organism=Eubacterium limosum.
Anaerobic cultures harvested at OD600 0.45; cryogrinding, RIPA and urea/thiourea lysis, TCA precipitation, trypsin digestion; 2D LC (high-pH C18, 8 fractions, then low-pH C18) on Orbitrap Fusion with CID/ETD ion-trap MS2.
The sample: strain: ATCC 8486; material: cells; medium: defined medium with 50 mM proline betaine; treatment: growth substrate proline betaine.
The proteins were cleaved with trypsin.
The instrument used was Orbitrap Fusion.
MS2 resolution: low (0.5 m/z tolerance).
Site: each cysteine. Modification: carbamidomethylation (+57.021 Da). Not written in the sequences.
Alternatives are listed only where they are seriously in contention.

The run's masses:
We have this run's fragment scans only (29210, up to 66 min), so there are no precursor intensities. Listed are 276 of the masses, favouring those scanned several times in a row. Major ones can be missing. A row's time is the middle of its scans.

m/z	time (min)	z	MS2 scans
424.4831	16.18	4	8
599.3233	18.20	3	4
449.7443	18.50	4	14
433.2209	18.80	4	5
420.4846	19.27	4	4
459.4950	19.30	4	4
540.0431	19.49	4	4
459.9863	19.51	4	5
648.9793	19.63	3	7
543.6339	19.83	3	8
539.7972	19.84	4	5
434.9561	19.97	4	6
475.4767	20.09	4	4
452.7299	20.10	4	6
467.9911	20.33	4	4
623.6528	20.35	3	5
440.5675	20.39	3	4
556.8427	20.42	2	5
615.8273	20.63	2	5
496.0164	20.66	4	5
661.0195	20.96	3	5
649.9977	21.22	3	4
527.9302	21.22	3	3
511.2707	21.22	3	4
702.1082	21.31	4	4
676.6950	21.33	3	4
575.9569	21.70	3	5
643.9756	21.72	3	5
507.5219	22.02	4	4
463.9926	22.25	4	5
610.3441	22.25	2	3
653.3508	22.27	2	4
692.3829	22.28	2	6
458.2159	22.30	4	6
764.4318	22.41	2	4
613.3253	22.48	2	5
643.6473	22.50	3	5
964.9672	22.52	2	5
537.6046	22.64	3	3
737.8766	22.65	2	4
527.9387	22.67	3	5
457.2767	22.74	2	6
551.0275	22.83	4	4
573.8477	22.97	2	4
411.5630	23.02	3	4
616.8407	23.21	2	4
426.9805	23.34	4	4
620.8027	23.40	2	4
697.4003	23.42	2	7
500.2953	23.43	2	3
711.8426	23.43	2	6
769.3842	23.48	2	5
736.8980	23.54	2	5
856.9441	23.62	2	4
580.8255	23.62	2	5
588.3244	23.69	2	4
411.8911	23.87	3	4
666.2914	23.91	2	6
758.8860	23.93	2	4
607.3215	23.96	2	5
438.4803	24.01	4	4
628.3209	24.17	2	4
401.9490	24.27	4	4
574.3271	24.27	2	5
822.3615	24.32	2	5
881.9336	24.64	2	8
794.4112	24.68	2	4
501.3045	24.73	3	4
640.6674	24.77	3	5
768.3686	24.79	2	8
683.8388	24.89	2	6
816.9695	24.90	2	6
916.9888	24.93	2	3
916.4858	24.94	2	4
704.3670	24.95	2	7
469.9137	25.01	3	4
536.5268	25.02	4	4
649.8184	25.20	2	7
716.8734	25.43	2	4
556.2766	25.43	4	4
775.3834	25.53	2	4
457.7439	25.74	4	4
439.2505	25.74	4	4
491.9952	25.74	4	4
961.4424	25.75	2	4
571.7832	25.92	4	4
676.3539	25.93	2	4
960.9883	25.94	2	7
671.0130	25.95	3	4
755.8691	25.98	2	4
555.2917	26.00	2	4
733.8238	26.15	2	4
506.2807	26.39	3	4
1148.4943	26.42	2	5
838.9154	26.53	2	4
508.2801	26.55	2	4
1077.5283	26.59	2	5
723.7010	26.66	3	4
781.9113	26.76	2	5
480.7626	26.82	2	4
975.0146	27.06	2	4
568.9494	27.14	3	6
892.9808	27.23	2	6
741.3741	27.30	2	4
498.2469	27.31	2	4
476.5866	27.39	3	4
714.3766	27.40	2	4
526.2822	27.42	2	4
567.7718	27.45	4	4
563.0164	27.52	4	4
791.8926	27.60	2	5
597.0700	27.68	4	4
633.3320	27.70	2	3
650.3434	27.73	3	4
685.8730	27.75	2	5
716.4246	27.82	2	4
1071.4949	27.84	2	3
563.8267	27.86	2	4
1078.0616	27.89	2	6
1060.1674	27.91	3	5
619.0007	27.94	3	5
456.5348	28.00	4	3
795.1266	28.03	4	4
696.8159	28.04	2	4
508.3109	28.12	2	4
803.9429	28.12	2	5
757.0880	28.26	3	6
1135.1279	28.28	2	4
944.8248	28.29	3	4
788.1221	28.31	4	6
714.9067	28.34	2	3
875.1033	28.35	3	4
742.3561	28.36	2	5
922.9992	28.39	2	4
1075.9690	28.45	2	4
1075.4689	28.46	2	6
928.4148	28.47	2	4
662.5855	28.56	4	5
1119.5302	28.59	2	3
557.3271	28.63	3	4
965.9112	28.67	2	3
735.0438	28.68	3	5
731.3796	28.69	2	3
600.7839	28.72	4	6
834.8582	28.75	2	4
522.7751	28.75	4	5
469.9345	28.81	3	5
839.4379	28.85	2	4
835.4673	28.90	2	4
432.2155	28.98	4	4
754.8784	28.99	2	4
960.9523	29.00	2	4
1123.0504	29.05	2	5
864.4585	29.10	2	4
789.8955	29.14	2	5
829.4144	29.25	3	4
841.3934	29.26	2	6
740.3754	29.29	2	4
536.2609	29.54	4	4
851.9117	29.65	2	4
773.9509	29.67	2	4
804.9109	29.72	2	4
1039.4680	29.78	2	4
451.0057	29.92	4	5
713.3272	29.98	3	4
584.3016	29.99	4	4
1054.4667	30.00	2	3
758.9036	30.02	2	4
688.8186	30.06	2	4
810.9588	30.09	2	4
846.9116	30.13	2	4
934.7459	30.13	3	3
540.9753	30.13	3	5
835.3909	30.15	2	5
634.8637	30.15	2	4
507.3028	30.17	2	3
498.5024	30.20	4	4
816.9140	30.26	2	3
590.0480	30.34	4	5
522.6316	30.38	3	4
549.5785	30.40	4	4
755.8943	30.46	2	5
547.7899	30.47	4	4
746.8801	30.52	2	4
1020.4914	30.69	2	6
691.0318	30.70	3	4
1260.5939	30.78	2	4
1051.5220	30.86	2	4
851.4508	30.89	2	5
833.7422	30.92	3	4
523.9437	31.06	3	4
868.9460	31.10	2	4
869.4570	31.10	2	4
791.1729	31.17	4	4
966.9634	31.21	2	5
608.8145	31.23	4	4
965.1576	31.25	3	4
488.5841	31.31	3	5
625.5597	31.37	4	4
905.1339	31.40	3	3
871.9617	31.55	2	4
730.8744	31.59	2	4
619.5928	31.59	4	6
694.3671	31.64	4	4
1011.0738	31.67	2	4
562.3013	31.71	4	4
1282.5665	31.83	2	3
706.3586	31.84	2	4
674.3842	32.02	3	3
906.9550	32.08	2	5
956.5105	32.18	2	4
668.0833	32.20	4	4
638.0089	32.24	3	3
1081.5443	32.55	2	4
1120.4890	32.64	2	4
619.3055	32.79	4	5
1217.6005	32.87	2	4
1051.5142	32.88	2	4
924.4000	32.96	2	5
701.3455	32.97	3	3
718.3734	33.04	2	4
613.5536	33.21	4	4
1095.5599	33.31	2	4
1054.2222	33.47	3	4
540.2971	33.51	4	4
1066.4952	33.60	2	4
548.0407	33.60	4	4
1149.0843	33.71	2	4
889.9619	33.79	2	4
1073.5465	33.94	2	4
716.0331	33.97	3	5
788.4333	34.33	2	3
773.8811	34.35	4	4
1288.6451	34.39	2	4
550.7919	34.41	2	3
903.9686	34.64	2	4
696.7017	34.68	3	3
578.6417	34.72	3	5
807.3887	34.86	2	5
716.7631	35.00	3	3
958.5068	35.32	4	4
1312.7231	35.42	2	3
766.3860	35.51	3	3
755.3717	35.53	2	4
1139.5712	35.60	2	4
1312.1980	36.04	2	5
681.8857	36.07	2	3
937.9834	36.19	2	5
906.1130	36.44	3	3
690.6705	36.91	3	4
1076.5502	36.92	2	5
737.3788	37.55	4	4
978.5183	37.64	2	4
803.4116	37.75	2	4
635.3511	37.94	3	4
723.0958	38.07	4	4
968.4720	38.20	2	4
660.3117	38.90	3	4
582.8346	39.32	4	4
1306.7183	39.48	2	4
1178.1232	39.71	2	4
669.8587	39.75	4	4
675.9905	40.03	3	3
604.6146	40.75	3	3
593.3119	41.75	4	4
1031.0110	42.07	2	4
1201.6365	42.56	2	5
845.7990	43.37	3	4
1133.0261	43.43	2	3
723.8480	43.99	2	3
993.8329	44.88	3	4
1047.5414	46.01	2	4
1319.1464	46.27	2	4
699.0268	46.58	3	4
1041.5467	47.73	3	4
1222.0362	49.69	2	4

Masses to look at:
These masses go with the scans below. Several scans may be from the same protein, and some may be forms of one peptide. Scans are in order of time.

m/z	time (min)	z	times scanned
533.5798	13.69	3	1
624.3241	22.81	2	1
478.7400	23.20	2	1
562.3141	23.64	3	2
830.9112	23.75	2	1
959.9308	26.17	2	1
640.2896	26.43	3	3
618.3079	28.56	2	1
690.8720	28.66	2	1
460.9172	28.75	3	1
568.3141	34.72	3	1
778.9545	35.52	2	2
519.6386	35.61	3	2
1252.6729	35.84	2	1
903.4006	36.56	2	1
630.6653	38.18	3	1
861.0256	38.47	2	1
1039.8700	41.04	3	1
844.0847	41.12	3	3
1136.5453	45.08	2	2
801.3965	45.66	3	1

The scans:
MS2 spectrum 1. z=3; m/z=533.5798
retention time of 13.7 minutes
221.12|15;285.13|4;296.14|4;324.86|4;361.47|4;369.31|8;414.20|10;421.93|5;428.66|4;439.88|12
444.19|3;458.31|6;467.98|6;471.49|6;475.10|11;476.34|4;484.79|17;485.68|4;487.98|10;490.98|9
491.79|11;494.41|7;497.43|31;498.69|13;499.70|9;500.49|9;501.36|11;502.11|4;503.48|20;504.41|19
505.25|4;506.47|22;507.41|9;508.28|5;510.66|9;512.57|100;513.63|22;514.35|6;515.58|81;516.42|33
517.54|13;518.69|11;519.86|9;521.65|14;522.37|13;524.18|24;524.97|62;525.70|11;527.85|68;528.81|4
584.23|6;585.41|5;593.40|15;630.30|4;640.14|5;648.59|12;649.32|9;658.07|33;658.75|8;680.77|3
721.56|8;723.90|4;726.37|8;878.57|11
What each peak is: 324.86 [y5^2+], 878.57 [y7 +TE], 439.88 [y7^2+], 593.40 [y10^2+ +AVH], 658.07 [y11^2+ +E], 726.37 [y12^2+ +H], 484.79 [y12^3+], 285.13 [b2 +M(+15.99)H], 414.20 [b3 +E], 584.23 [b5 +AV], 721.56 [b6 +H], 361.47 [b6^2+], 524.97 [b9-18^2+], 648.59 [y5 or b11^2+], 527.85 [parent-18^3+]
Matches:
1) M(+15.99)HEAVHTEDKTER [very strong, 99%]

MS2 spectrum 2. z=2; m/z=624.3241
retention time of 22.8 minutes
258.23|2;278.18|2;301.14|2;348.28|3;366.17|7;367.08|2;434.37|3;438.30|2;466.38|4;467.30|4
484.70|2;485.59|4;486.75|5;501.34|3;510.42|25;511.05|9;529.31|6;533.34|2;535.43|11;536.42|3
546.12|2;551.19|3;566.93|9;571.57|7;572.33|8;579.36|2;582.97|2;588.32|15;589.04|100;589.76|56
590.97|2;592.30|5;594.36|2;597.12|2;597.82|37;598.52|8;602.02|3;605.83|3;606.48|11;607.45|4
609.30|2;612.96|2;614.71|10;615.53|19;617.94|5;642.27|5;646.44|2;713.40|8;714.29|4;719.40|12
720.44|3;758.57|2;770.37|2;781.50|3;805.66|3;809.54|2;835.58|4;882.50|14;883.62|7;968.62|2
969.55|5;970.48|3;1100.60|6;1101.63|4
What each peak is: 438.30 [y3 +YQK], 535.43 [y4 +P], 606.48 [y5 +A], 719.40 [y6 +I], 882.50 [y7 +Y], 510.42 [y8^2+ +H], 566.93 [y9^2+ +I], 366.17 [b3 +DIH], 529.31 [b4 +Y], 642.27 [b5 +I], 713.40 [b6 +A], 588.32 [y5-18], 348.28 [b3-18], 501.34 [a4], 615.53 [parent-18^2+], 367.08 [b3 13C], 536.42 [y4 13C], 607.45 [y5 13C], 714.29 [b6 13C], 720.44 [y6 13C], 883.62 [y7 13C]
Matches:
1) DIHYIAPYQK [very strong, 99%]

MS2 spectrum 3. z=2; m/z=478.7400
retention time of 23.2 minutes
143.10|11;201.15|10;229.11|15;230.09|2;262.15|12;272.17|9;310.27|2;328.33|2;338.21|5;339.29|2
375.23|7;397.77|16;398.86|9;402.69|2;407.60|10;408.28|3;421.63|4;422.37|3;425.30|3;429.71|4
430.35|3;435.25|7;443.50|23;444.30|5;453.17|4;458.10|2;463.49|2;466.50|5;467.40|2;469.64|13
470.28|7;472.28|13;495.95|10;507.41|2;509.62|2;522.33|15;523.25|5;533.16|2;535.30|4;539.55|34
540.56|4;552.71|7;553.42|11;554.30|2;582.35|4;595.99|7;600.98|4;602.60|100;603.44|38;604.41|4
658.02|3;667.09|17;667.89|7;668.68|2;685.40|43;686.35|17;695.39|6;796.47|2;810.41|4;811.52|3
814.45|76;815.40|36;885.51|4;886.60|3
What each peak is: 262.15 [y2 +DK], 375.23 [y3 +I], 522.33 [y4 +F], 685.40 [y5 +Y], 814.45 [y6 +E], 407.60 [y6^2+], 885.51 [y7 +A], 443.50 [y7^2+], 143.10 [b2 +AA], 272.17 [b3 +E], 435.25 [b4 +Y], 582.35 [b5 +F], 695.39 [b6 +I], 810.41 [b7 +D], 796.47 [y6-18], 469.64 [parent-18^2+], 523.25 [y4 13C], 686.35 [y5 13C], 811.52 [b7 13C], 815.40 [y6 13C]
Matches:
1) AAEYFIDK [very strong, 99%]

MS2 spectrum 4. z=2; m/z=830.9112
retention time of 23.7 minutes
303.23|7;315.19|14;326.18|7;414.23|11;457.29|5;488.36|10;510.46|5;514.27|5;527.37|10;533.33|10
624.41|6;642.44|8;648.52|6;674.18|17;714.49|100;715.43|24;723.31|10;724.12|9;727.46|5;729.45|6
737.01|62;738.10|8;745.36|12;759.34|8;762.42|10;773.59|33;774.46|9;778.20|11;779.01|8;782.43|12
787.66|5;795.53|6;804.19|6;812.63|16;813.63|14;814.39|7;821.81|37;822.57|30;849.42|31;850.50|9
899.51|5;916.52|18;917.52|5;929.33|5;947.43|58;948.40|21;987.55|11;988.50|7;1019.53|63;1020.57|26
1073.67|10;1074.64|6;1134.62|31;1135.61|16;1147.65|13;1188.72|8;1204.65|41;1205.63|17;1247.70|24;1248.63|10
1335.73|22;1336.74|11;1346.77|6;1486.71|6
What each peak is: 303.23 [y2 +KR], 533.33 [y4 +TE], 648.52 [y5 +D], 762.42 [y6 +N], 849.42 [y7 +S], 1019.53 [y9 +GL], 1134.62 [y10 +D], 1247.70 [y11 +L], 1346.77 [y12 +V], 674.18 [y12^2+], 773.59 [y14^2+ +AQ], 315.19 [b3 +DAQ], 414.23 [b4 +V], 527.37 [b5 +L], 642.44 [b6 +D], 899.51 [b9 +GLS], 1486.71 [b14], 745.36 [y6-17], 795.53 [b8-17], 821.81 [parent-18^2+], 850.50 [y7 13C], 1020.57 [y9 13C], 1135.61 [y10 13C], 1248.63 [y11 13C]
Matches:
1) DAQVLDGLSNDTEKR [very strong, 99%]

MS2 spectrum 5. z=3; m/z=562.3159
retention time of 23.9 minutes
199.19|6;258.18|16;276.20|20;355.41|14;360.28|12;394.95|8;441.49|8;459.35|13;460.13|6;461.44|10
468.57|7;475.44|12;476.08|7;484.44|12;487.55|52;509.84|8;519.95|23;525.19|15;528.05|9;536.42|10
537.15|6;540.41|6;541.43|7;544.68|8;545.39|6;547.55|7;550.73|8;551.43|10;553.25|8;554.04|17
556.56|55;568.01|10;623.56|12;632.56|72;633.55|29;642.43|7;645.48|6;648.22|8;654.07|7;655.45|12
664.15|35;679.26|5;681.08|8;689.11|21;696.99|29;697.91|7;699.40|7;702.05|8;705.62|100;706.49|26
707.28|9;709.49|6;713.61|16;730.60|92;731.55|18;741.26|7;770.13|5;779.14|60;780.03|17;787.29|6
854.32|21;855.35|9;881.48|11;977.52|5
What each peak is: 276.20 [y2 +EK], 645.48 [y12^2+], 681.08 [y13^2+ +A], 730.60 [y14^2+ +V], 487.55 [y14^3+], 779.14 [y15^2+ +P], 623.56 [b7], 705.62 [b14^2+], 258.18 [y2-18], 648.22 [y5 or b13^2+], 556.56 [parent-18^3+]
Matches:
1) KPVAGVAMGLIKEDEK [very strong, 99%]

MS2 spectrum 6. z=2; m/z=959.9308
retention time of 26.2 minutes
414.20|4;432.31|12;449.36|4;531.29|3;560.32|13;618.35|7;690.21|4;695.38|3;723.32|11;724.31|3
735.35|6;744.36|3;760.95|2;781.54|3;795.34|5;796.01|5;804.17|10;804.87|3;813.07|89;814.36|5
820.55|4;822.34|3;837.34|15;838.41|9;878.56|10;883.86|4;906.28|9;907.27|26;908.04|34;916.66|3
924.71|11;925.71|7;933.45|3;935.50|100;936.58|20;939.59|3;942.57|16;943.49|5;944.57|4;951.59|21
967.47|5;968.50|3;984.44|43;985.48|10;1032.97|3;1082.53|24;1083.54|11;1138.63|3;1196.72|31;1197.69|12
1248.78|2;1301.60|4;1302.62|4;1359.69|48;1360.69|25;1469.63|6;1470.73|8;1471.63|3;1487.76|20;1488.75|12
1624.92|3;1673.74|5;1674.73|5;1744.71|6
What each peak is: 531.29 [y5], 618.35 [y6 +S], 781.54 [y7 +Y], 838.41 [y8 +G], 935.50 [y9 +P], 1082.53 [y10 +F], 1196.72 [y11 +N], 1359.69 [y12 +Y], 1487.76 [y13 +Q], 1624.92 [y14 +H], 813.07 [y14^2+], 878.56 [y15^2+ +M], 560.32 [b4], 723.32 [b5 +Y], 837.34 [b6 +N], 984.44 [b7 +F], 1138.63 [b9 +PG], 1301.60 [b10 +Y], 1673.74 [b14], 1744.71 [b15 +A], 804.17 [y14-18^2+], 967.47 [b7-17], 695.38 [a5], 432.31 [y4 or b3], 1470.73 [y13-17 or b12-17], 724.31 [b5 13C], 936.58 [y9 13C], 968.50 [b7-17 13C], 985.48 [b7 13C], 1083.54 [y10 13C], 1197.69 [y11 13C], 1360.69 [y12 13C], 1488.75 [y13 13C], 1674.73 [b14 13C]
Matches:
1) YMHQYNFPGYSVGEAR [very strong, 99%]

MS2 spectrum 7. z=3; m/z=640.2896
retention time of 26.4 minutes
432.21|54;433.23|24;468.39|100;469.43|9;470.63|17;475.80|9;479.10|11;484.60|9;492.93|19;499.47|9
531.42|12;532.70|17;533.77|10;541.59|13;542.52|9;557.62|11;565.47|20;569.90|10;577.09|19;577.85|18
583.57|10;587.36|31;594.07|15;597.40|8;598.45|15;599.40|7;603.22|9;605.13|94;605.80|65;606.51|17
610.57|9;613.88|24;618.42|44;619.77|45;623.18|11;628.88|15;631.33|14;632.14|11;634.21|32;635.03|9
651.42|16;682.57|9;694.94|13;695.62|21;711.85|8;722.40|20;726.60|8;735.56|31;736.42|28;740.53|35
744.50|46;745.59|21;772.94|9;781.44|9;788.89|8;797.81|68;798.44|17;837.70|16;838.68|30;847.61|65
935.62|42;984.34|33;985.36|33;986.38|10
The same neutral mass as scan 6, in a different charge state and at about the same time. Shared peaks include scan 6's b7, y5, y6, y7, y8 and y9.
What each peak is: 531.42 [y5], 618.42 [y6 +S], 781.44 [y7 +Y], 838.68 [y8 +G], 935.62 [y9 +P], 468.39 [y9^2+], 984.34 [b7], 492.93 [b7^2+], 569.90 [b9^2+ +PG], 651.42 [b10^2+ +Y], 694.94 [b11^2+ +S], 772.94 [b13^2+ +VG], 837.70 [b14^2+ +E], 432.21 [y4 or b3], 541.59 [b8^2+ or y10^2+], 744.50 [y13^2+ or b12^2+]
Matches:
1) YMHQYNFPGYSVGEAR [very strong, 99%]

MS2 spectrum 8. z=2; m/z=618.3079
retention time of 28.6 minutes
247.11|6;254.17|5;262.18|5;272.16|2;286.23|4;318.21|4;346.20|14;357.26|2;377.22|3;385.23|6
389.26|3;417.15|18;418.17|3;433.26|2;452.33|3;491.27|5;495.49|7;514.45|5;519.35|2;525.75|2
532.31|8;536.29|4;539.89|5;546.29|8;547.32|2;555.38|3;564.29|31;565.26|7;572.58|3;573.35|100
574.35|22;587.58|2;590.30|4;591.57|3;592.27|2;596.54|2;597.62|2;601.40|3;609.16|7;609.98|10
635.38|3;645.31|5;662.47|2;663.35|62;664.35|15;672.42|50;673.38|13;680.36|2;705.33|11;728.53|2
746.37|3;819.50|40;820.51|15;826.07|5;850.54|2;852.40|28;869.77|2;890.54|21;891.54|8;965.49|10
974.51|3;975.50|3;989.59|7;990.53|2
What each peak is: 262.18 [y2 +SR], 377.22 [y3 +D], 573.35 [y5 +PV], 672.42 [y6 +V], 819.50 [y7 +F], 890.54 [y8 +A], 989.59 [y9 +V], 247.11 [b2 +MD], 346.20 [b3 +V], 417.15 [b4 +A], 564.29 [b5 +F], 663.35 [b6 +V], 974.51 [b9 +PVD], 555.38 [y5-18], 546.29 [b5-18], 645.31 [b6-18], 318.21 [a3], 389.26 [a4], 536.29 [a5], 635.38 [a6], 418.17 [b4 13C], 547.32 [b5-18 13C], 565.26 [b5 13C], 574.35 [y5 13C], 664.35 [b6 13C], 673.38 [y6 13C], 820.51 [y7 13C], 891.54 [y8 13C], 975.50 [b9 13C], 990.53 [y9 13C]
Matches:
1) MDVAFVPVDSR [very strong, 99%]

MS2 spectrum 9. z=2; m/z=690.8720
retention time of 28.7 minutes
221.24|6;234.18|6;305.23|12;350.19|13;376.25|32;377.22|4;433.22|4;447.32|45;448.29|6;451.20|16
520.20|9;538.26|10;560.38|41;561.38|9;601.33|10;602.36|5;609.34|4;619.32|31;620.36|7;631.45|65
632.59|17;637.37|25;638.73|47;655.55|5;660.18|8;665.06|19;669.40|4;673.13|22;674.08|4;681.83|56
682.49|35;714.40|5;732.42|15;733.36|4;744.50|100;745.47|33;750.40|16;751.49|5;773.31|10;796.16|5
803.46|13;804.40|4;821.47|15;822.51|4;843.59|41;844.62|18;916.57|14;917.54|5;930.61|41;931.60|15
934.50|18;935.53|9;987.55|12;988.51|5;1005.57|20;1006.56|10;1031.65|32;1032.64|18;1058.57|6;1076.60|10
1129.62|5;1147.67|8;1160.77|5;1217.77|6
What each peak is: 234.18 [y2 +SK], 305.23 [y3 +A], 376.25 [y4 +A], 447.32 [y5 +A], 560.38 [y6 +I], 631.45 [y7 +A], 744.50 [y8 +L], 843.59 [y9 +V], 930.61 [y10 +S], 1031.65 [y11 +T], 1160.77 [y12 +E], 1217.77 [y13 +G], 221.24 [b2 +YG], 350.19 [b3 +E], 451.20 [b4 +T], 538.26 [b5 +S], 637.37 [b6 +V], 750.40 [b7 +L], 821.47 [b8 +A], 934.50 [b9 +I], 1005.57 [b10 +A], 1076.60 [b11 +A], 1147.67 [b12 +A], 433.22 [b4-18], 520.20 [b5-18], 619.32 [b6-18], 732.42 [b7-18], 803.46 [b8-18], 916.57 [b9-18], 987.55 [b10-18], 1058.57 [b11-18], 1129.62 [b12-18], 681.83 [parent-18^2+], 377.22 [y4 13C], 448.29 [y5 13C], 561.38 [y6 13C], 620.36 [b6-18 13C], 632.59 [y7 13C], 733.36 [b7-18 13C], 745.47 [y8 13C], 751.49 [b7 13C], 804.40 [b8-18 13C], 822.51 [b8 13C], 844.62 [y9 13C], 931.60 [y10 13C], 935.53 [b9 13C], 988.51 [b10-18 13C], 1006.56 [b10 13C], 1032.64 [y11 13C]
Matches:
1) YGETSVLAIAAASK [very strong, 99%]

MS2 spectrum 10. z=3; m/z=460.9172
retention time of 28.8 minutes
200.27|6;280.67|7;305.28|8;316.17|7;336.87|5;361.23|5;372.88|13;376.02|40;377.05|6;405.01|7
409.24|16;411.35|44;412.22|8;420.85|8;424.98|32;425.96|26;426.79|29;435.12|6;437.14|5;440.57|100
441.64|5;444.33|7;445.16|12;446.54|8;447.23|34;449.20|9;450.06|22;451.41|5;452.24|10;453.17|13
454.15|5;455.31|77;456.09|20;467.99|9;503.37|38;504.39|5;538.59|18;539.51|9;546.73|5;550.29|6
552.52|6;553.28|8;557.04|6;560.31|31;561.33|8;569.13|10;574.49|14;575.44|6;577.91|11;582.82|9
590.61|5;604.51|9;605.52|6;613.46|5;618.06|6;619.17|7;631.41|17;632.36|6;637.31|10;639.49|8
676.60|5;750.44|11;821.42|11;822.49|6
The same neutral mass as scan 9, at another charge and at about the same time. The peaks in common include scan 9's b6, b7, b8, y3, y5, y6 and y7.
What each peak is: 305.28 [y3 +ASK], 447.23 [y5 +AA], 560.31 [y6 +I], 280.67 [y6^2+], 631.41 [y7 +A], 316.17 [y7^2+], 372.88 [y8^2+ +L], 637.31 [b6], 750.44 [b7 +L], 376.02 [b7^2+], 821.42 [b8 +A], 411.35 [b8^2+], 467.99 [b9^2+ +I], 503.37 [b10^2+ +A], 574.49 [b12^2+ +AA], 455.31 [parent-18^3+], 561.33 [y6 13C], 632.36 [y7 13C], 822.49 [b8 13C]
Matches:
1) YGETSVLAIAAASK [very strong, 99%]

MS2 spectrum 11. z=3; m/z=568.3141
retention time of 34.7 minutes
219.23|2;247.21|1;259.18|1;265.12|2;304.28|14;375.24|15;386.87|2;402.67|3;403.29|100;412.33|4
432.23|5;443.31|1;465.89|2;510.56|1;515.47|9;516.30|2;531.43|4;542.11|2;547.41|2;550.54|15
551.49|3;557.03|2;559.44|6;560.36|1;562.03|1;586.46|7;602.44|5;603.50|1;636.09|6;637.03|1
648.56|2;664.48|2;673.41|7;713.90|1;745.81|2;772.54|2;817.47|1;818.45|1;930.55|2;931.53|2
What each peak is: 375.24 [y3 +VEK], 432.23 [y4 +G], 531.43 [y5 +V], 602.44 [y6 +A], 673.41 [y7 +A], 772.54 [y8 +V], 515.47 [b9^2+], 403.29 [a4], 603.50 [y6 13C]
Matches:
1) IVAFQ(+0.98)EEIVAAVGVEK [moderate, 80%]
2) IVAFQEEIVAAVGVEK with an M+1 precursor [very weak, 15%]

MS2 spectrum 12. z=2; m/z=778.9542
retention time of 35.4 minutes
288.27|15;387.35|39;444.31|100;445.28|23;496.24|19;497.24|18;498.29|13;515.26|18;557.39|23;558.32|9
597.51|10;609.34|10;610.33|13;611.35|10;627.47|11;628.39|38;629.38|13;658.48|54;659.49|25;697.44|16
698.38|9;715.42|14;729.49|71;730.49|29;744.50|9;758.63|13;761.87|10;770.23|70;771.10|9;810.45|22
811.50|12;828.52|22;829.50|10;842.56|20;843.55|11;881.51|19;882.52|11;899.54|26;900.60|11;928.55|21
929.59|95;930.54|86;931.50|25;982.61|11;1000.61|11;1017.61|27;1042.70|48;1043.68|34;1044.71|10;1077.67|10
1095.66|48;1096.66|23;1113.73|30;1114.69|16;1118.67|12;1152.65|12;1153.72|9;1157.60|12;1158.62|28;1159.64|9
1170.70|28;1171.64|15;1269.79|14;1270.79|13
What each peak is: 387.35 [y3 +VLR], 444.31 [y4 +G], 557.39 [y5 +L], 658.48 [y6 +T], 729.49 [y7 +A], 842.56 [y8 +I], 929.59 [y9 +S], 1042.70 [y10 +L], 515.26 [b5], 628.39 [b6 +L], 715.42 [b7 +S], 828.52 [b8 +I], 899.54 [b9 +A], 1000.61 [b10 +T], 1113.73 [b11 +L], 1170.70 [b12 +G], 610.33 [b6-18], 697.44 [b7-18], 810.45 [b8-18], 881.51 [b9-18], 982.61 [b10-18], 1095.66 [b11-18], 1152.65 [b12-18], 288.27 [y2 or b3], 1269.79 [y12 or b13], 770.23 [parent-18^2+], 445.28 [y4 13C], 558.32 [y5 13C], 629.38 [b6 13C], 659.49 [y6 13C], 730.49 [y7 13C], 829.50 [b8 13C], 843.55 [y8 13C], 900.60 [b9 13C], 1043.68 [y10 13C], 1114.69 [b11 13C], 1153.72 [b12-18 13C], 1171.64 [b12 13C]
Matches:
1) GETQVLSIATLGVLR [very strong, 99%]

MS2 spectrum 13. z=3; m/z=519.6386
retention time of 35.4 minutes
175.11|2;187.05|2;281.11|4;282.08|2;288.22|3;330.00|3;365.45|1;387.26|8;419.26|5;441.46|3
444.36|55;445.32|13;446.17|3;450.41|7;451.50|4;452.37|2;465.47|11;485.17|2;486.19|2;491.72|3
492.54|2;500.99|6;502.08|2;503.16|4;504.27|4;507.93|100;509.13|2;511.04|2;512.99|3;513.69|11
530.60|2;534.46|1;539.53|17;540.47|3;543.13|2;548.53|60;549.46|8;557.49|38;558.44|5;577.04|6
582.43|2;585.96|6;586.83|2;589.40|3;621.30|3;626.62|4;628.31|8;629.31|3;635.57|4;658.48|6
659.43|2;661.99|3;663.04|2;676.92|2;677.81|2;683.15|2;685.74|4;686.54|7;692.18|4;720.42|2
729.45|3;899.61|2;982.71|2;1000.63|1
Same neutral mass as scan 12, at another charge and at about the same time. Recurring here: scan 12's b6, y3, y4, y6 and y7.
What each peak is: 387.26 [y3 +VLR], 444.36 [y4 +G], 658.48 [y6 +TL], 729.45 [y7 +A], 465.47 [y9^2+ +SI], 628.31 [b6], 450.41 [b9^2+ +SIA], 500.99 [b10^2+ +T], 585.96 [b12^2+ +LG], 692.18 [b14^2+ +VL], 539.53 [y5-18], 548.53 [b11-18^2+], 557.49 [y5 or b11^2+], 445.32 [y4 13C], 629.31 [b6 13C], 659.43 [y6 13C]
Matches:
1) GETQVLSIATLGVLR [very strong, 99%]

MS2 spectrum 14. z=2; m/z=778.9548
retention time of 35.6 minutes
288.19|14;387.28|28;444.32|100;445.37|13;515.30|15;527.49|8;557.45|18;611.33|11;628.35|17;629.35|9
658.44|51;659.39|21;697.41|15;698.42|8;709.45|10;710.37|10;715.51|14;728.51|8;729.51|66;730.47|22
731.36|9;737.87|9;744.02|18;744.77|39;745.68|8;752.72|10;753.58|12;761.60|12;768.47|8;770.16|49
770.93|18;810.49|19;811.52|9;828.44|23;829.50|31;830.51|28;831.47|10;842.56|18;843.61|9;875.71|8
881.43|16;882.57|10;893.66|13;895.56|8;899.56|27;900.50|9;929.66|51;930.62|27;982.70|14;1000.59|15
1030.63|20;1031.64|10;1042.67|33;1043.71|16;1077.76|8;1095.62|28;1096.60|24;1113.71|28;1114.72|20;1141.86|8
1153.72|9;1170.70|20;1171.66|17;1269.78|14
Same neutral mass as scan 13, at another charge and at about the same time. Shared peaks include scan 13's b6, y3, y4, y6 and y7.
What each peak is: 387.28 [y3 +VLR], 444.32 [y4 +G], 557.45 [y5 +L], 658.44 [y6 +T], 729.51 [y7 +A], 842.56 [y8 +I], 929.66 [y9 +S], 1042.67 [y10 +L], 1141.86 [y11 +V], 515.30 [b5], 628.35 [b6 +L], 715.51 [b7 +S], 828.44 [b8 +I], 899.56 [b9 +A], 1000.59 [b10 +T], 1113.71 [b11 +L], 1170.70 [b12 +G], 611.33 [b6-17], 697.41 [b7-18], 810.49 [b8-18], 881.43 [b9-18], 1095.62 [b11-18], 1153.72 [b12-17], 288.19 [b3 or y2], 1269.78 [b13 or y12], 770.16 [parent-18^2+], 445.37 [y4 13C], 629.35 [b6 13C], 659.39 [y6 13C], 730.47 [y7 13C], 811.52 [b8-18 13C], 843.61 [y8 13C], 882.57 [b9-18 13C], 900.50 [b9 13C], 930.62 [y9 13C], 1043.71 [y10 13C], 1114.72 [b11 13C], 1171.66 [b12 13C]
Matches:
1) GETQVLSIATLGVLR [very strong, 99%]

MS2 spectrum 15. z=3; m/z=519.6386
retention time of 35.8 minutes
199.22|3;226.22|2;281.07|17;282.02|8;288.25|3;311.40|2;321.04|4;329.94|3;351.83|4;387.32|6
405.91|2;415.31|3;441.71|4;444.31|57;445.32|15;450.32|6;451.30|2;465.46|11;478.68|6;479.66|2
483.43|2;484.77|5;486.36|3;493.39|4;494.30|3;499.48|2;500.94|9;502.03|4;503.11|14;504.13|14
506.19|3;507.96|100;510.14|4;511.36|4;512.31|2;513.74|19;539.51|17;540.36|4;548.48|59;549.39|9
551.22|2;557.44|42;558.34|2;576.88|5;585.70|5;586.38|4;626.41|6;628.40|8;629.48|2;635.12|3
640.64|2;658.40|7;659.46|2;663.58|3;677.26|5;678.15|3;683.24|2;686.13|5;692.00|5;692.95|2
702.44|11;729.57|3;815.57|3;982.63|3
The same precursor as scan 13 and at about the same time. Shared peaks include that scan's b6, b9^2+, b10^2+, y3, y4, y6, y7 and y9^2+.
What each peak is: 387.32 [y3 +VLR], 444.31 [y4 +G], 557.44 [y5 +L], 658.40 [y6 +T], 729.57 [y7 +A], 465.46 [y9^2+ +SI], 686.13 [y13^2+], 628.40 [b6], 450.32 [b9^2+ +SIA], 500.94 [b10^2+ +T], 548.48 [b11-18^2+], 513.74 [parent-18^3+], 445.32 [y4 13C], 558.34 [y5 13C], 629.48 [b6 13C], 659.46 [y6 13C]
Matches:
1) GETQVLSIATLGVLR [very strong, 98%]

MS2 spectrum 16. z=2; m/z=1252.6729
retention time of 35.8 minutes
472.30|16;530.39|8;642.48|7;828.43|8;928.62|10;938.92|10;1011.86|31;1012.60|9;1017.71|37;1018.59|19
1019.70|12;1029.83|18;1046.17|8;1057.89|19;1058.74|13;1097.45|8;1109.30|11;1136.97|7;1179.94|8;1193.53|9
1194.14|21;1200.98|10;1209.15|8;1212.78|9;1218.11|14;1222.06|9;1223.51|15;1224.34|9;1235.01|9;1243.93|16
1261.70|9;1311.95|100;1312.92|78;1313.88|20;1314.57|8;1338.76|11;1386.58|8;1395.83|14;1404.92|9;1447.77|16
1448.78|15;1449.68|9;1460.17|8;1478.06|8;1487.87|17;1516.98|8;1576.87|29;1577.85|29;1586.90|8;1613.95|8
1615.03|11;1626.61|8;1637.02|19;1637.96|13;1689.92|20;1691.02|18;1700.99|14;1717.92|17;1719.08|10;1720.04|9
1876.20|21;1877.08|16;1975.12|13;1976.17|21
What each peak is: 530.39 [y5], 928.62 [y9], 1487.87 [y14], 1700.99 [y16 +GR], 1017.71 [b9], 1261.70 [b11 +PF], 1447.77 [b13 +SV], 1576.87 [b14 +E], 1689.92 [b15 +I], 1975.12 [b18 +GEV], 1179.94 [b22^2+], 1097.45 [b10-17], 1243.93 [parent-18^2+], 1018.59 [b9 13C], 1448.78 [b13 13C], 1577.85 [b14 13C], 1691.02 [b15 13C]
Matches:
1) IFETEIAGRPFSVEIGEVAQLAK [strong, 90%]

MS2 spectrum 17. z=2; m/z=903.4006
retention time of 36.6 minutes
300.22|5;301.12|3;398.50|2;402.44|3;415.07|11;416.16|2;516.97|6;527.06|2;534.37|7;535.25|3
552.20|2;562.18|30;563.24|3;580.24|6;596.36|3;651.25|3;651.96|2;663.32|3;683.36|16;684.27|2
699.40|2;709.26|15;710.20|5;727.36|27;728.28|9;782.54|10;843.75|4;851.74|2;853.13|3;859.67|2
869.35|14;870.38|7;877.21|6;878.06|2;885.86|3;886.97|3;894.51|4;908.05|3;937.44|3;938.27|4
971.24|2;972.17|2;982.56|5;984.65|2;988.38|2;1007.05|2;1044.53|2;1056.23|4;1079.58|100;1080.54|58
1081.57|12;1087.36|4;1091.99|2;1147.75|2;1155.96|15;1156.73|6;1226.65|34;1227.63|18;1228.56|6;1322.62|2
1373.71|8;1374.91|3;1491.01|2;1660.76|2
What each peak is: 683.36 [y5], 782.54 [y6 +V], 869.35 [y7 +S], 982.56 [y8 +L], 1079.58 [y9 +P], 1226.65 [y10 +F], 580.24 [b5], 727.36 [b6 +F], 937.44 [b8 +PL], 300.22 [b3-18], 415.07 [b4-18], 562.18 [b5-18], 709.26 [b6-18], 699.40 [a6], 894.51 [parent-18^2+], 684.27 [y5 13C], 710.20 [b6-18 13C], 728.28 [b6 13C], 870.38 [y7 13C], 1080.54 [y9 13C], 1227.63 [y10 13C]
Matches:
1) EGMDFFPLSVDYEEK [very strong, 99%]

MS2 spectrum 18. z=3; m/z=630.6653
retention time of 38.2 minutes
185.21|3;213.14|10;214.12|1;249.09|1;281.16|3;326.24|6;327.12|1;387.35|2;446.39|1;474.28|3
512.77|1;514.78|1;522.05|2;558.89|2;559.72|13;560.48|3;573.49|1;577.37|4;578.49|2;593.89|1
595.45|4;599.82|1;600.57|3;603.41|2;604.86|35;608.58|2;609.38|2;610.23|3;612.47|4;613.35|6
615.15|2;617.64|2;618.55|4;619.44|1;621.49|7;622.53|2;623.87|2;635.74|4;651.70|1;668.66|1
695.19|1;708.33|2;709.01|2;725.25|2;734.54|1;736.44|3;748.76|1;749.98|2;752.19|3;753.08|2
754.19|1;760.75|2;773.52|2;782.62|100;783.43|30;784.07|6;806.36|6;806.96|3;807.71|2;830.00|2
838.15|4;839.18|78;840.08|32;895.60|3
What each peak is: 474.28 [y4], 621.49 [y5 +F], 736.44 [y6 +D], 782.62 [y12^2+], 839.18 [y13^2+ +I], 559.72 [y13^3+], 895.60 [y14^2+ +L], 213.14 [b2 +VL], 326.24 [b3 +I], 577.37 [b9^2+], 603.41 [y5-18], 185.21 [a2], 622.53 [y5 13C]
Matches:
1) VLIPMHFWEDFSVIR with an M+1 precursor [very strong, 99%]

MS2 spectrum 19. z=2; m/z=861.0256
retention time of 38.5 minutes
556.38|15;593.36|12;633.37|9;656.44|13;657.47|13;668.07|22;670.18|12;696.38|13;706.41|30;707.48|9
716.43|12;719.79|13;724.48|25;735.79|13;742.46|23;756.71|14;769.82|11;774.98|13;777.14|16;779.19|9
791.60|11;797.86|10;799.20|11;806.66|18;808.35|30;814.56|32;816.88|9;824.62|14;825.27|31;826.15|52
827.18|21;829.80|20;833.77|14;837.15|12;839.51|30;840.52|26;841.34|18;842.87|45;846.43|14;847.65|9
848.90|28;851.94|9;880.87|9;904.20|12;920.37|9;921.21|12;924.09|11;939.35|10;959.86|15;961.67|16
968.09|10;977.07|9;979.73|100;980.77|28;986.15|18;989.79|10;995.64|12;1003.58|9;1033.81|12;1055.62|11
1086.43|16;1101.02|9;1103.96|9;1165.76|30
What each peak is: 656.44 [y6], 979.73 [y9 +PIL], 1165.76 [y11 +SV], 556.38 [b5], 742.46 [b7 +SV], 839.51 [b8 +P], 961.67 [y9-18], 724.48 [b7-18], 980.77 [y9 13C]
Matches:
1) ILDTISVPILGPIIEK [strong, 90%]

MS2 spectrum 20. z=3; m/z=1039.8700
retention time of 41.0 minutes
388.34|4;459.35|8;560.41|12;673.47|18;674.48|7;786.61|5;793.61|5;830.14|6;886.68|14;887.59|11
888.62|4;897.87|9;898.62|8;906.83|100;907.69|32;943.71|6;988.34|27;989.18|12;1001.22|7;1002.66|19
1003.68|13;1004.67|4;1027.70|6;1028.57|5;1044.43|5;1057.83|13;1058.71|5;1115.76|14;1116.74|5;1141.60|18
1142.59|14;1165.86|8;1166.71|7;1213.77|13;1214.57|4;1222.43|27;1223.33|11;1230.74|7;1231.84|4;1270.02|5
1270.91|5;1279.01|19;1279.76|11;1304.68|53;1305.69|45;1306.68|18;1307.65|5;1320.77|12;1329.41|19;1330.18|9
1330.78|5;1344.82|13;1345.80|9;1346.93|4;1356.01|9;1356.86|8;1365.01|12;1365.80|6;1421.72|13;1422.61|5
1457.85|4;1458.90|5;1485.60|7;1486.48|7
What each peak is: 388.34 [y3 +LQK], 459.35 [y4 +A], 560.41 [y5 +T], 673.47 [y6 +L], 786.61 [y7 +I], 887.59 [y8 +T], 1002.66 [y9 +D], 1115.76 [y10 +I], 1230.74 [y11 +D], 1344.82 [y12 +N], 1457.85 [y13 +L], 793.61 [y14^2+ +Q], 906.83 [y16^2+ +PE], 988.34 [y17^2+ +Y], 1279.76 [y22^2+], 1028.57 [b9], 1141.60 [b10 +L], 1304.68 [b11 +Y], 830.14 [b14^2+ +PEQ], 886.68 [b15^2+ +L], 943.71 [b16^2+ +N], 1001.22 [b17^2+ +D], 1057.83 [b18^2+ +I], 1165.86 [b20^2+ +DT], 1222.43 [b21^2+ +I], 1279.01 [b22^2+ +L], 1329.41 [b23^2+ +T], 1365.01 [b24^2+ +A], 1485.60 [b26^2+ +LQ], 1356.01 [b24-18^2+], 1213.77 [y11-17 or b21-17^2+], 674.48 [y6 13C], 888.62 [y8 13C], 1003.68 [y9 13C], 1116.74 [y10 13C], 1142.59 [b10 13C], 1231.84 [y11 13C], 1305.69 [b11 13C], 1345.80 [y12 13C]
Matches:
1) TEVVEHFGELYPEQLNDIDTILTALQK with an M+2 precursor [strong, 90%]
2) TEVVEHFGELYPEQLN(+0.98)DIDTILTALQK with an M+1 precursor [very weak, 10%]

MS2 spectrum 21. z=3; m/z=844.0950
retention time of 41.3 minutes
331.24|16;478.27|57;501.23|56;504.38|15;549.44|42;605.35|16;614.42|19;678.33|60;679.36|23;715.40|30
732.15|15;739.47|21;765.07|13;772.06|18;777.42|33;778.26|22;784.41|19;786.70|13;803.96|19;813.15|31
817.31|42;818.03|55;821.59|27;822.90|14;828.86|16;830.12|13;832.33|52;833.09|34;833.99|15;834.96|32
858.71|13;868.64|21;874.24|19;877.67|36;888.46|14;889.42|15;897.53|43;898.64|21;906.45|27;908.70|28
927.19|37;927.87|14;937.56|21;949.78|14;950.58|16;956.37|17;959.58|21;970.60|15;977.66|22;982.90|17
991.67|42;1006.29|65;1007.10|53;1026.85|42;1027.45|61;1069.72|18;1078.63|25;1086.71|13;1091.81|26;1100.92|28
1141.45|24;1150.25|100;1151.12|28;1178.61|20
What each peak is: 331.24 [y3 +VGR], 478.27 [y4 +F], 549.44 [y5 +A], 678.33 [y6 +E], 777.42 [y7 +V], 906.45 [y8 +E], 1078.63 [y10 +TA], 817.31 [y15^2+], 874.24 [y16^2+ +L], 784.41 [b6], 897.53 [b7 +L], 813.15 [b14^2+], 877.67 [b15^2+ +E], 927.19 [b16^2+ +V], 991.67 [b17^2+ +E], 1027.45 [b18^2+ +A], 1150.25 [b20^2+ +FV], 1178.61 [b21^2+ +G], 888.46 [y8-18], 889.42 [y8-17], 803.96 [b14-18^2+], 868.64 [b15-18^2+], 679.36 [y6 13C], 898.64 [b7 13C]
Matches:
1) KDYTLYLPTDELTAEVEAFVGR [very strong, 99%]

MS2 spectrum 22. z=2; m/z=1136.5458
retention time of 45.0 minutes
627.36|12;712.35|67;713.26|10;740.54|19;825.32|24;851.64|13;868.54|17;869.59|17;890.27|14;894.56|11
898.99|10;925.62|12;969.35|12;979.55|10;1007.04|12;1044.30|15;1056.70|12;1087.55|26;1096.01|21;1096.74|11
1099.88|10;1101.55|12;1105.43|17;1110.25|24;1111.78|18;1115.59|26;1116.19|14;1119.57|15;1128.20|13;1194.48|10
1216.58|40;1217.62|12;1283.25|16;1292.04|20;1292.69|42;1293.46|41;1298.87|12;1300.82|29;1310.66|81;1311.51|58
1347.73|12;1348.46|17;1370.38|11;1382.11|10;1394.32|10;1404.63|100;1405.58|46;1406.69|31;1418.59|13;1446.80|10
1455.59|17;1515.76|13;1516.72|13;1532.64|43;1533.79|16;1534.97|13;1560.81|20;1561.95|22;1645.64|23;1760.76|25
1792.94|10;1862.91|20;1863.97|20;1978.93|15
What each peak is: 712.35 [y6], 825.32 [y7 +L], 1087.55 [y9 +DF], 1216.58 [y10 +E], 1347.73 [y11 +M], 1404.63 [y12 +G], 1532.64 [y13 +Q], 1645.64 [y14 +I], 1760.76 [y15 +D], 627.36 [b6], 740.54 [b7 +I], 868.54 [b8 +Q], 925.62 [b9 +G], 1056.70 [b10 +M], 1300.82 [b12 +ED], 1560.81 [b14 +FL], 1978.93 [b18], 851.64 [b8-17], 713.26 [y6 13C], 1217.62 [y10 13C], 1405.58 [y12 13C], 1533.79 [y13 13C], 1561.95 [b14 13C]
Matches:
1) LAILTDIQGMEDFLGDMDFK [very strong, 99%]

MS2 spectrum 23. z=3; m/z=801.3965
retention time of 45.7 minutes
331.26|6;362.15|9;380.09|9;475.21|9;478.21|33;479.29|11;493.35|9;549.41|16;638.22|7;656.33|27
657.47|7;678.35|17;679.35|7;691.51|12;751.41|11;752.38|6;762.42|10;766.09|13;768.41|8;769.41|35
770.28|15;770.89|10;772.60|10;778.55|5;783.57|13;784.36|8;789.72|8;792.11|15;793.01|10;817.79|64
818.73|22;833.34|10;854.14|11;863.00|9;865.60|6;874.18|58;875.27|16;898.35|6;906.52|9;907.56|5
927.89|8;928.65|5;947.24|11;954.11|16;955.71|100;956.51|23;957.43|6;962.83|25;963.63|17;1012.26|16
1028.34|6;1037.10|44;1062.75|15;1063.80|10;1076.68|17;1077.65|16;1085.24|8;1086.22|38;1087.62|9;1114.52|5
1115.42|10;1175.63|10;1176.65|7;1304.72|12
Compared with scan 21, the neutral mass is about 128.10 Da lighter. The peaks in common include scan 21's y3, y4, y5, y6, y8, y15^2+ and y16^2+. Shifted by that mass, divided by the ion's charge: that scan's b6 to 656.33 (b5 here), b7 to 769.41 (b6 here), b16^2+ to 863.00 (b15^2+ here), b20^2+ to 1086.22 (b19^2+ here), b21^2+ to 1114.52 (b20^2+ here).
What each peak is: 331.26 [y3 +VGR], 478.21 [y4 +F], 549.41 [y5 +A], 678.35 [y6 +E], 906.52 [y8 +EV], 817.79 [y15^2+], 874.18 [y16^2+ +L], 955.71 [y17^2+ +Y], 1012.26 [y18^2+ +L], 1062.75 [y19^2+ +T], 380.09 [b3 +DYT], 493.35 [b4 +L], 656.33 [b5 +Y], 769.41 [b6 +L], 863.00 [b15^2+], 962.83 [b17^2+ +EA], 1086.22 [b19^2+ +FV], 1114.52 [b20^2+ +G], 362.15 [b3-18], 475.21 [b4-18], 638.22 [b5-18], 751.41 [b6-18], 854.14 [b15-18^2+], 954.11 [b17-18^2+], 479.29 [y4 13C], 657.47 [b5 13C], 679.35 [y6 13C], 752.38 [b6-18 13C], 770.28 [b6 13C], 907.56 [y8 13C]
Matches:
1) DYTLYLPTDELTAEVEAFVGR [very strong, 99%]

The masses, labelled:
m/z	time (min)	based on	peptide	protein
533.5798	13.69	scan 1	M(+15.99)HEAVHTEDKTER	pnp
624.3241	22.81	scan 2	DIHYIAPYQK	Metal-dependent hydrolase (A0A6N3CUK4)
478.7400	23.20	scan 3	AAEYFIDK	Metal-dependent hydrolase (A0A6N3CUK4)
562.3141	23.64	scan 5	KPVAGVAMGLIKEDEK	pnp
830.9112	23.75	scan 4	DAQVLDGLSNDTEKR	pnp
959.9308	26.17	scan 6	YMHQYNFPGYSVGEAR	pnp
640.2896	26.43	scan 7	YMHQYNFPGYSVGEAR	pnp
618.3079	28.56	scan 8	MDVAFVPVDSR	Metal-dependent hydrolase (A0A6N3CUK4)
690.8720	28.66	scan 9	YGETSVLAIAAASK	pnp
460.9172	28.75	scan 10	YGETSVLAIAAASK	pnp
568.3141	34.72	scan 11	IVAFQ(+0.98)EEIVAAVGVEK (uncertain)	pnp
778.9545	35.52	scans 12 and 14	GETQVLSIATLGVLR	pnp
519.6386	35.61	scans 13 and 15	GETQVLSIATLGVLR	pnp
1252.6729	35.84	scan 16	IFETEIAGRPFSVEIGEVAQLAK	pnp
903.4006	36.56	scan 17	EGMDFFPLSVDYEEK	pnp
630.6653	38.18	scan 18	VLIPMHFWEDFSVIR with an M+1 precursor	Metal-dependent hydrolase (A0A6N3CUK4)
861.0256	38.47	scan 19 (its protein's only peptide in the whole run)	ILDTISVPILGPIIEK	Glycoside-pentoside-hexuronide (GPH):cation symporter (A0ABT5UQK6) (rests on one peptide)
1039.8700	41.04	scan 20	TEVVEHFGELYPEQLNDIDTILTALQK with an M+2 precursor	pnp
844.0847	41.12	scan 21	KDYTLYLPTDELTAEVEAFVGR	pnp
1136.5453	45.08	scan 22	LAILTDIQGMEDFLGDMDFK	pnp
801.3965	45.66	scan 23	DYTLYLPTDELTAEVEAFVGR	pnp

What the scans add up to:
- Scans 1, 4, 5, 6, 7, 9, 10, 11, 12, 13, 14, 15, 16, 17, 20, 21, 22 and 23: 13 peptides of Polyribonucleotide nucleotidyltransferase (pnp, A0AAC9QWQ6). These scans cover residues 3-25, 32-45, 49-63, 212-249, 251-263, 272-298, 342-387 and 455-490 of its 692 residues.
- Scans 2, 3, 8 and 18: 4 peptides of Metal-dependent hydrolase (ELLFYP34_02852, A0A6N3CUK4). These scans cover residues 79-88, 161-171, 179-186 and 191-205 of its 231 residues.